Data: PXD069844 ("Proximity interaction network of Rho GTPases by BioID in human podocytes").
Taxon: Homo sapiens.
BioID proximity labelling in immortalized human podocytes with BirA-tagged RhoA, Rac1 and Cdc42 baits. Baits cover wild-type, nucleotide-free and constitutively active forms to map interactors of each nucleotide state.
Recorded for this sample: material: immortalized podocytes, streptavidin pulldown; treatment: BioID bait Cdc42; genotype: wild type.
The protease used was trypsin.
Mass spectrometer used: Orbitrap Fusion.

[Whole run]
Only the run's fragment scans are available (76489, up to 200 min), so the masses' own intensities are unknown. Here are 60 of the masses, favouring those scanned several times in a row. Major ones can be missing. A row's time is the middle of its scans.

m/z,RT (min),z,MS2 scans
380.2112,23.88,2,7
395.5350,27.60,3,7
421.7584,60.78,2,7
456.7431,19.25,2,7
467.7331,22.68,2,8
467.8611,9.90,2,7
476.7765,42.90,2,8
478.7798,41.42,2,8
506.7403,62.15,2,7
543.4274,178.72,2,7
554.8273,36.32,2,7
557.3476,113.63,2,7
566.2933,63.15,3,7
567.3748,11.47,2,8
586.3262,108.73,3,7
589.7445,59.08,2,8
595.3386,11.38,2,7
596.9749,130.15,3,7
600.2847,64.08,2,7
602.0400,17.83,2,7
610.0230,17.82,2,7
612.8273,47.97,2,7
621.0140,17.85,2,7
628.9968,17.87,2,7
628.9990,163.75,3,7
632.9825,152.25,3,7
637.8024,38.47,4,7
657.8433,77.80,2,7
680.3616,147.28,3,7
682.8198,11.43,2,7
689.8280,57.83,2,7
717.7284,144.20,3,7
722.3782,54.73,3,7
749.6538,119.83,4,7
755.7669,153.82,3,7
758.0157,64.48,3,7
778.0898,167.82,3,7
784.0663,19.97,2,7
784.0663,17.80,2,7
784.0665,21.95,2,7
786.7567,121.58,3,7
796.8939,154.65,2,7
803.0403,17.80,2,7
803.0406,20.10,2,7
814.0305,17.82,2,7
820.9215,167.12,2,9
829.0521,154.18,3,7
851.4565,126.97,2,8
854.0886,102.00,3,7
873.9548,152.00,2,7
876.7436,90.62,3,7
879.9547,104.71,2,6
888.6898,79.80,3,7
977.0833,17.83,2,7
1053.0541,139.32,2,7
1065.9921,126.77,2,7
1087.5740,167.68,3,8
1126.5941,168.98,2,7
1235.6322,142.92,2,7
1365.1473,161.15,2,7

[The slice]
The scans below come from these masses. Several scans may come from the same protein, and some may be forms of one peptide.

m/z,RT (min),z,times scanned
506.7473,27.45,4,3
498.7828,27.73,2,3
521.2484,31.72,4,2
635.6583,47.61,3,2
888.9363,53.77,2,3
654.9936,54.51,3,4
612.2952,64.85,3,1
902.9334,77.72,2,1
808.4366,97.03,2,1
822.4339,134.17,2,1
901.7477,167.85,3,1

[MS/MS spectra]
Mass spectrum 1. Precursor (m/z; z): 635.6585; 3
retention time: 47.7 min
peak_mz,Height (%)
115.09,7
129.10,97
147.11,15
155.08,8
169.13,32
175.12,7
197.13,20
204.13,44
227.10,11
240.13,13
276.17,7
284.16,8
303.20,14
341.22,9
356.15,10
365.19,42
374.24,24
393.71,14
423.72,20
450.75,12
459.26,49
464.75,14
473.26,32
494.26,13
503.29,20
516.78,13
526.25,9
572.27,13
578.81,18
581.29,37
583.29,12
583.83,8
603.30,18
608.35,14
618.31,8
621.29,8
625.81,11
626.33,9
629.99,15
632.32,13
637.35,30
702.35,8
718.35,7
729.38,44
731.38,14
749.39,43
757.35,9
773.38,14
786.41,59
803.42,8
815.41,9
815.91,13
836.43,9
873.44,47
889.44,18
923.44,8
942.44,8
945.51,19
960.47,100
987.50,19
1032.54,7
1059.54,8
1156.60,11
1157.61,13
Fragment ions: y1+ +K (147.11), y2+ +G (204.13), y3+ +V (303.20), y4+ +A (374.24), y5+ +E (503.29), y6+ +E (632.32), y7+ +P (729.38), y7++ (365.19), y8+ +G (786.41), y8++ (393.71), y9+ +S (873.44), y10+ +S (960.47), y11+ +V (1059.54), y12+ +P (1156.60), y12++ (578.81), y16++ (815.41), b2+ +KF (276.17), b6+ (749.39), b7++ +P (423.72), b8+ +V (945.51), b8++ (473.26), b9+ +S (1032.54), b9++ (516.78), y1-H2O+ (129.10), b6-H2O+ (731.38), b8-NH3++ (464.75), p-NH3+++ (629.99), GP internal (155.08), PV-CO internal (169.13), PV internal (197.13), EP internal (227.10), PVS internal (284.16), EEP internal (356.15), PEEAV internal (526.25), y16++ 13C (815.91), y12+ 13C (1157.61)
Peptide call: KFSKEEPVSSGPEEAVGK
Confidence in the match: 0.99
Protein: Nucleolar protein 56 (NOP56, O00567)

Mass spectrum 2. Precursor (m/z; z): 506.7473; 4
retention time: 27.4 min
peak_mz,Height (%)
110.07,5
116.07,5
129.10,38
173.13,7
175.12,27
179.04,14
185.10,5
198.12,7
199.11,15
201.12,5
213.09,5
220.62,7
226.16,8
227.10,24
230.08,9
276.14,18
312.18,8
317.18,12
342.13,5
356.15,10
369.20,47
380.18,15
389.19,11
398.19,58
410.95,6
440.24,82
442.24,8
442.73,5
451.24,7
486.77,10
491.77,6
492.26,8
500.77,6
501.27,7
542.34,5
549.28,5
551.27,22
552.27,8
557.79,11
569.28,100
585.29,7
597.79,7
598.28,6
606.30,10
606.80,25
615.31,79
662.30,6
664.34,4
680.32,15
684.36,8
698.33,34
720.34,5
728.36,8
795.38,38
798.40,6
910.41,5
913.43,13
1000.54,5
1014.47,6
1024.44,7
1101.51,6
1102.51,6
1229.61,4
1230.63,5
Fragment ions: y1+ +R (175.12), y2+ +H (312.18), y3+ +G (369.20), y3++ (185.10), y4+ +A (440.24), y4++ (220.62), y5+ +E (569.28), y6+ +E (698.33), y7+ +P (795.38), y7++ (398.19), y8+ +D (910.41), y9+ +N (1024.44), b3+ +KST (317.18), b5+ +PK (542.34), b8++ +EET (451.24), b9+ +V (1000.54), b9++ (500.77), b10++ +N (557.79), b11+ +D (1229.61), b11++ (615.31), b13++ +PE (728.36), y5-H2O+ (551.27), y5-H2O++ (276.14), y6-H2O+ (680.32), y7-H2O++ (389.19), b2-H2O+ (198.12), b2-NH3+ (199.11), b8-H2O++ (442.24), b8-NH3++ (442.73), b9-H2O++ (491.77), b9-NH3++ (492.26), b10-NH3++ (549.28), b11-H2O++ (606.30), b11-NH3++ (606.80), TV-CO internal (173.13), TV internal (201.12), DP internal (213.09), PK internal (226.16), PE internal (227.10), ND internal (230.08), DPE internal (342.13), PEE internal (356.15), PKEET internal (585.29), PKEETV internal (684.36), Imm-H (110.07), b9++ 13C (501.27)
Peptide call: KSTPKEETVNDPEEAGHR
Confidence in the match: 0.99
Protein: Nucleolar protein 56 (NOP56, O00567)

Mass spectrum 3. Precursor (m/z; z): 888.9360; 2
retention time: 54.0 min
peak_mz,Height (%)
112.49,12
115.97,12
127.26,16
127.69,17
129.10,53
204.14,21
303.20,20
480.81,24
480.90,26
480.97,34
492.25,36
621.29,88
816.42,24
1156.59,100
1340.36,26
Relative to scan 1, this peptide measures about 128.10 Da lighter. Recurring here: scan 1's y2+, y3+ and y12+. Moved by the same mass: scan 1's b6+ to 621.29 (b5+ here).
Fragment ions: y2+ +GK (204.14), y3+ +V (303.20), y12+ (1156.59), b4+ (492.25), b5+ +E (621.29), y1-H2O+ (129.10)
Peptide call: FSKEEPVSSGPEEAVGK
Confidence in the match: 0.90
Protein: Nucleolar protein 56 (NOP56, O00567)

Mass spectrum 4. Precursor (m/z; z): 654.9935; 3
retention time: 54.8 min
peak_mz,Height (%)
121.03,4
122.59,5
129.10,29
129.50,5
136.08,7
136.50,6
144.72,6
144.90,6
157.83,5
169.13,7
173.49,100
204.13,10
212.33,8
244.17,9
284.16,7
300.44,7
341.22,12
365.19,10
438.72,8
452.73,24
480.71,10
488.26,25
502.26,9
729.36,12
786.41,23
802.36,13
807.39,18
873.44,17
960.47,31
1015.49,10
Fragment ions: y2+ +GK (204.13), y7++ (365.19), y8+ +G (786.41), y9+ +S (873.44), y10+ +S (960.47), b6+ (807.39), b7++ +P (452.73), b8++ +V (502.26), y1-H2O+ (129.10), PVS internal (284.16)
Peptide call: KFSK[+58.0055]EEPVSSGPEEAVGK
Confidence in the match: 0.35
Protein: Nucleolar protein 56 (NOP56, O00567), if the peptide is right

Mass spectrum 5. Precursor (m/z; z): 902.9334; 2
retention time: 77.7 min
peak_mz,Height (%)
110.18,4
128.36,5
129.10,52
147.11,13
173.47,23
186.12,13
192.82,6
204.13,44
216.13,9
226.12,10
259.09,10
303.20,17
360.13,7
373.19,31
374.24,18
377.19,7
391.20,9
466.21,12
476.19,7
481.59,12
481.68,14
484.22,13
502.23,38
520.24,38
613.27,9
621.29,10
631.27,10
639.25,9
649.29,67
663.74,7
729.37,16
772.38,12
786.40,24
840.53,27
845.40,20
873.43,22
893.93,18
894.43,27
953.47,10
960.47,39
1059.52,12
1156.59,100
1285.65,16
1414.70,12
Compared with scan 3, the neutral mass is about 27.99 Da heavier. Shared peaks include scan 3's y2+, y3+ and y12+. Moved by the same mass: scan 3's b4+ to 520.24, b5+ to 649.29.
Fragment ions: y1+ +K (147.11), y2+ +G (204.13), y3+ +V (303.20), y4+ +A (374.24), y7+ +PEE (729.37), y8+ +G (786.40), y9+ +S (873.43), y10+ +S (960.47), y11+ +V (1059.52), y12+ +P (1156.59), b3+ +[+27.9949]-FSK (391.20), b4+ +E (520.24), b5+ +E (649.29), b7+ +PV (845.40), y1-H2O+ (129.10), y2-H2O+ (186.12), b3-H2O+ (373.19), b4-H2O+ (502.23), b5-H2O+ (631.27), a5+ (621.29), p-H2O++ (893.93), p-NH3++ (894.43), SK internal (216.13), EE internal (259.09)
Peptide call: [+27.9949]-FSKEEPVSSGPEEAVGK
Confidence in the match: 0.80
Also possible: FS[+27.9949]KEEPVSSGPEEAVGK 0.10
Protein: Nucleolar protein 56 (NOP56, O00567)

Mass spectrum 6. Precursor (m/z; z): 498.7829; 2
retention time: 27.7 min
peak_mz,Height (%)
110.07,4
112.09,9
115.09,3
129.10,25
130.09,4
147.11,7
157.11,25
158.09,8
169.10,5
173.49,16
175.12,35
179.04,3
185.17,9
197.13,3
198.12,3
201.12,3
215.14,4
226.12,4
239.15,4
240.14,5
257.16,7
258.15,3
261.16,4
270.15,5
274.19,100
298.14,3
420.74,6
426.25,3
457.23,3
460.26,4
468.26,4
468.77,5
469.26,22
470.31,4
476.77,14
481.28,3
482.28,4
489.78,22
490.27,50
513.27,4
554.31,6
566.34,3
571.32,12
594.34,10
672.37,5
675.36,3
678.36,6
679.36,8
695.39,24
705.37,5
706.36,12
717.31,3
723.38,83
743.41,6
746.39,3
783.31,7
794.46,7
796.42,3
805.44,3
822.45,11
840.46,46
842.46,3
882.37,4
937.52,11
Fragment ions: y1+ +R (175.12), y2+ +V (274.19), y5+ +PAE (571.32), y6+ +T (672.37), y7+ +A (743.41), y8+ +P (840.46), y8++ (420.74), b4+ (426.25), b6+ +PA (594.34), b7+ +E (723.38), b8+ +V (822.45), y1-H2O+ (157.11), y1-NH3+ (158.09), y2-NH3+ (257.16), b7-H2O+ (705.37), b7-NH3+ (706.36), a6+ (566.34), a7+ (695.39), p-H2O++ (489.78), p-NH3++ (490.27), PA internal (169.10), PAT internal (270.15), PAE internal (298.14), Imm-R-NH3 (112.09)
Peptide call: RPATPAEVR
Confidence in the match: 0.99
Protein: SH2 domain-containing adapter protein B (SHB, Q15464)

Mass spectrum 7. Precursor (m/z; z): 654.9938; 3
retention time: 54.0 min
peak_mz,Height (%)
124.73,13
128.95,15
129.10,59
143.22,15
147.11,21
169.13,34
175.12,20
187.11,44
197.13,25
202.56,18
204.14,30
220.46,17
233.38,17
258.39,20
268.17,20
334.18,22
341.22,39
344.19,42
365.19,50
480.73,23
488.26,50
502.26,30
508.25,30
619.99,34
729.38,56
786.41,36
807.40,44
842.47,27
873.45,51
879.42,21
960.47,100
Fragment ions: y1+ +K (147.11), y2+ +G (204.14), y7+ (729.38), y7++ (365.19), y8+ +G (786.41), y9+ +S (873.45), y10+ +S (960.47), y10++ (480.73), b2+ +K[+58.0055]F (334.18), b6+ (807.40), b8++ +PV (502.26), y1-H2O+ (129.10), y2-NH3+ (187.11), PV-CO internal (169.13), PV internal (197.13)
Peptide call: K[+58.0055]FSKEEPVSSGPEEAVGK
Confidence in the match: 0.30
Also possible: KFSK[+58.0055]EEPVSSGPEEAVGK 0.05
Protein: Nucleolar protein 56 (NOP56, O00567), if the peptide is right

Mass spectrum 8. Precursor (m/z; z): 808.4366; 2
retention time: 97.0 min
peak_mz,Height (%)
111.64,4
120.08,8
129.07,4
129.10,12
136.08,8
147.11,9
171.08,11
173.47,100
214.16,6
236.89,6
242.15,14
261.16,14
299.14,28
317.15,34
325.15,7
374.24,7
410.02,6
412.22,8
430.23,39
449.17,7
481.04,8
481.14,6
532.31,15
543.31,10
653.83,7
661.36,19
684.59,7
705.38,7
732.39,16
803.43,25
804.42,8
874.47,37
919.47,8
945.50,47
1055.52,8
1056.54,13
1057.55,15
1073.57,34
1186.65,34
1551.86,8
Fragment ions: y1+ +K (147.11), y2+ +N (261.16), y3+ +L (374.24), y5+ +AS (532.31), y6+ +E (661.36), y7+ +A (732.39), y8+ +A (803.43), y9+ +A (874.47), y10+ +A (945.50), y11+ +Q (1073.57), y12+ +L (1186.65), b3+ +STQ (317.15), b4+ +L (430.23), b5+ +L (543.31), y1-H2O+ (129.10), y11-NH3+ (1056.54), b2-H2O+ (171.08), b3-H2O+ (299.14), b4-H2O+ (412.22), QL-CO internal (214.16), QL internal (242.15), y11-NH3+ 13C (1057.55)
Peptide call: STQLLQAAAAEASLNK
Confidence in the match: 0.99
Protein: AP2-associated protein kinase 1 (AAK1, Q2M2I8)

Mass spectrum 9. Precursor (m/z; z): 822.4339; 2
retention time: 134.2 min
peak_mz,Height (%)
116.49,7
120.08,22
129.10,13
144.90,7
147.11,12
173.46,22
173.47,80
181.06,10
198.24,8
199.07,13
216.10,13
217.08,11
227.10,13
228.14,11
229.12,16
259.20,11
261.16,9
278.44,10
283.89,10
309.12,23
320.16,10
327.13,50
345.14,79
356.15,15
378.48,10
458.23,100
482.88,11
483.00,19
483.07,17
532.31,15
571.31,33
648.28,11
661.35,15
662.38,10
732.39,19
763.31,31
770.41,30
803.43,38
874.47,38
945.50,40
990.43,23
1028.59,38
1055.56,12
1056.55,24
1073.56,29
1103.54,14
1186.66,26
Compared with scan 8, the neutral mass is about 27.99 Da heavier. Shared peaks include that scan's y5+, y6+, y7+, y8+, y9+, y10+, y11+ and y12+. Moved by the same mass: that scan's b3+ to 345.14, b4+ to 458.23, b5+ to 571.31.
Fragment ions: y1+ +K (147.11), y2+ +N (261.16), y5+ +ASL (532.31), y6+ +E (661.35), y7+ +A (732.39), y8+ +A (803.43), y9+ +A (874.47), y10+ +A (945.50), y11+ +Q (1073.56), y12+ +L (1186.66), b2+ +[+27.9949]-ST (217.08), b3+ +Q (345.14), b4+ +L (458.23), b5+ +L (571.31), b7+ +QA (770.41), y1-H2O+ (129.10), y11-H2O+ (1055.56), y11-NH3+ (1056.55), b2-H2O+ (199.07), b3-H2O+ (327.13), LN internal (228.14)
Peptide call: [+27.9949]-STQLLQAAAAEASLNK
Confidence in the match: 0.85
Protein: AP2-associated protein kinase 1 (AAK1, Q2M2I8)

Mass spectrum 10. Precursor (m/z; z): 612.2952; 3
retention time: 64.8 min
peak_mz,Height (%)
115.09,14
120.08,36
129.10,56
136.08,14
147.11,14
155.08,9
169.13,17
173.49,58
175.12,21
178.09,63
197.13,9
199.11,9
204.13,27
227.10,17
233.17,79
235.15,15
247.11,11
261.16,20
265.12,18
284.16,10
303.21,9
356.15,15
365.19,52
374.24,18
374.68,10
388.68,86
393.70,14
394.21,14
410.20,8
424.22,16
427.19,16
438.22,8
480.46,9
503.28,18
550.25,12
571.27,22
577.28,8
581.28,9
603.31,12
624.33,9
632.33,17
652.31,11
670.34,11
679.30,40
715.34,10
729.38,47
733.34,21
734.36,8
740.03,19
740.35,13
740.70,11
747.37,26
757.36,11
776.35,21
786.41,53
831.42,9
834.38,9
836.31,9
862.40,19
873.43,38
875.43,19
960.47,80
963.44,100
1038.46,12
Compared with scan 3, this peptide measures about 58.01 Da heavier. Recurring here: that scan's y2+ and y3+. Shifted by that mass: that scan's b4+ to 550.25, b5+ to 679.30.
Fragment ions: y1+ +K (147.11), y2+ +G (204.13), y3+ +V (303.21), y4+ +A (374.24), y5+ +E (503.28), y6+ +E (632.33), y7+ +P (729.38), y7++ (365.19), y8+ +G (786.41), y8++ (393.70), y9+ +S (873.43), y10+ +S (960.47), b4+ (550.25), b5+ +E (679.30), b6+ +P (776.35), b6++ (388.68), b7+ +V (875.43), b7++ (438.22), y1-H2O+ (129.10), GP internal (155.08), PV-CO internal (169.13), PV internal (197.13), EP-CO internal (199.11), EP internal (227.10), PVS internal (284.16), EEP internal (356.15), PEEA internal (427.19), Imm-F (120.08)
Peptide call: FSK[+58.0055]EEPVSSGPEEAVGK
Confidence in the match: 0.70
Protein: Nucleolar protein 56 (NOP56, O00567), if the peptide is right

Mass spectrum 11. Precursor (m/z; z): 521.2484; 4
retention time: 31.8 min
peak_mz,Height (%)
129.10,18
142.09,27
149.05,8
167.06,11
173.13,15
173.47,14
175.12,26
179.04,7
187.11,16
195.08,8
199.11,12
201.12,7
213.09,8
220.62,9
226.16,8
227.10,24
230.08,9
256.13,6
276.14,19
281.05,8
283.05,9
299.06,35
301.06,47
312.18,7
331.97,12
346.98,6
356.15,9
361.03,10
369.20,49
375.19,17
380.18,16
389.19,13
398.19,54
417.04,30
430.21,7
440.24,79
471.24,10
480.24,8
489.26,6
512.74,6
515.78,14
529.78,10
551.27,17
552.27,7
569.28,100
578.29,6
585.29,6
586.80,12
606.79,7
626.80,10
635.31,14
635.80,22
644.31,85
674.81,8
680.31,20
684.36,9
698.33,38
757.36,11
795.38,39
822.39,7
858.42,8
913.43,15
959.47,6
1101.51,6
Against scan 2, the neutral mass is about 58.00 Da heavier. Shared peaks include scan 2's y2+, y3+, y4+, y4++, y5+, y6+, y7+ and y7++. Moved by the same mass, divided by the ion's charge: scan 2's b3+ to 375.19, b8++ to 480.24, b9++ to 529.78, b10++ to 586.80, b11++ to 644.31.
Fragment ions: y1+ +R (175.12), y2+ +H (312.18), y3+ +G (369.20), y4+ +A (440.24), y4++ (220.62), y5+ +E (569.28), y6+ +E (698.33), y7+ +P (795.38), y7++ (398.19), b3+ +K[+58.0055]ST (375.19), b7+ (858.42), b8+ +T (959.47), b8++ (480.24), b9++ +V (529.78), b10++ +N (586.80), b11++ +D (644.31), b13++ +PE (757.36), y5-H2O+ (551.27), y5-H2O++ (276.14), y6-H2O+ (680.31), y7-H2O++ (389.19), b2-H2O+ (256.13), b8-H2O++ (471.24), b10-NH3++ (578.29), b11-H2O++ (635.31), b11-NH3++ (635.80), TV-CO internal (173.13), TP internal (199.11), TV internal (201.12), DP internal (213.09), PK internal (226.16), PE internal (227.10), ND internal (230.08), PEE internal (356.15), PKEET internal (585.29), PKEETV internal (684.36)
Peptide call: K[+58.0055]STPKEETVNDPEEAGHR
Confidence in the match: 0.70
Protein: Nucleolar protein 56 (NOP56, O00567), if the peptide is right

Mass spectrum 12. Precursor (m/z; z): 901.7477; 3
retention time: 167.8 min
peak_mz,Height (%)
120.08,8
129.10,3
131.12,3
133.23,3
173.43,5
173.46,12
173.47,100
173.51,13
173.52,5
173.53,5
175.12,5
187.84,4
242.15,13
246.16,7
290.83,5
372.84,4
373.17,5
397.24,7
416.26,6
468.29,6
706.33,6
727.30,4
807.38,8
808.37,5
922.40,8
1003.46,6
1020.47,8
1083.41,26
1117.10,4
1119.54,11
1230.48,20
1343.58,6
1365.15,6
Fragment ions: y1+ +R (175.12), y2+ +A (246.16), y4+ +AV (416.26), y6+ +C[+58.0055]E (706.33), y7+ +T (807.38), y8+ +D (922.40), y9+ +C[+58.0055] (1083.41), y10+ +F (1230.48), y11+ +I (1343.58), b2+ +LQ (242.15), b9+ (1020.47), b10+ +V (1119.54), y12-H2O++ (727.30), b9-NH3+ (1003.46), Imm-F (120.08)
Peptide call: LQTGFTENEVLQIFC[+58.0055]DTC[+58.0055]EAVAR
Confidence in the match: 0.99
Protein: AP2-associated protein kinase 1 (AAK1, Q2M2I8)

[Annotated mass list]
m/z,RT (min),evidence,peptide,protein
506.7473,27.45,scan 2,KSTPKEETVNDPEEAGHR,NOP56
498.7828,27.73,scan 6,RPATPAEVR,SHB
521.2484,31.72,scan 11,K[+58.0055]STPKEETVNDPEEAGHR (uncertain),"NOP56, if the peptide is right"
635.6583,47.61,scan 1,KFSKEEPVSSGPEEAVGK,NOP56
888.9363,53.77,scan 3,FSKEEPVSSGPEEAVGK,NOP56
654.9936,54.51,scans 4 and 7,KFSK[+58.0055]EEPVSSGPEEAVGK (only a guess),"NOP56, if the peptide is right"
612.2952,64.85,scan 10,FSK[+58.0055]EEPVSSGPEEAVGK (uncertain),"NOP56, if the peptide is right"
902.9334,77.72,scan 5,[+27.9949]-FSKEEPVSSGPEEAVGK (site uncertain),NOP56
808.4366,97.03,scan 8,STQLLQAAAAEASLNK,AAK1
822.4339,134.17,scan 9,[+27.9949]-STQLLQAAAAEASLNK,AAK1
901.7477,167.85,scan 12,LQTGFTENEVLQIFC[+58.0055]DTC[+58.0055]EAVAR,AAK1

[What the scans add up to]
- Scans 1, 2, 3 and 5: 3 peptides of Nucleolar protein 56 (NOP56, O00567). These scans cover residues 536-553 and 561-578 of its 594 residues. Scans 4, 7, 10 and 11 may belong here too.
- Scans 8, 9 and 12: 2 peptides of AP2-associated protein kinase 1 (AAK1, Q2M2I8). These scans cover residues 142-164 and 652-667 of its 961 residues.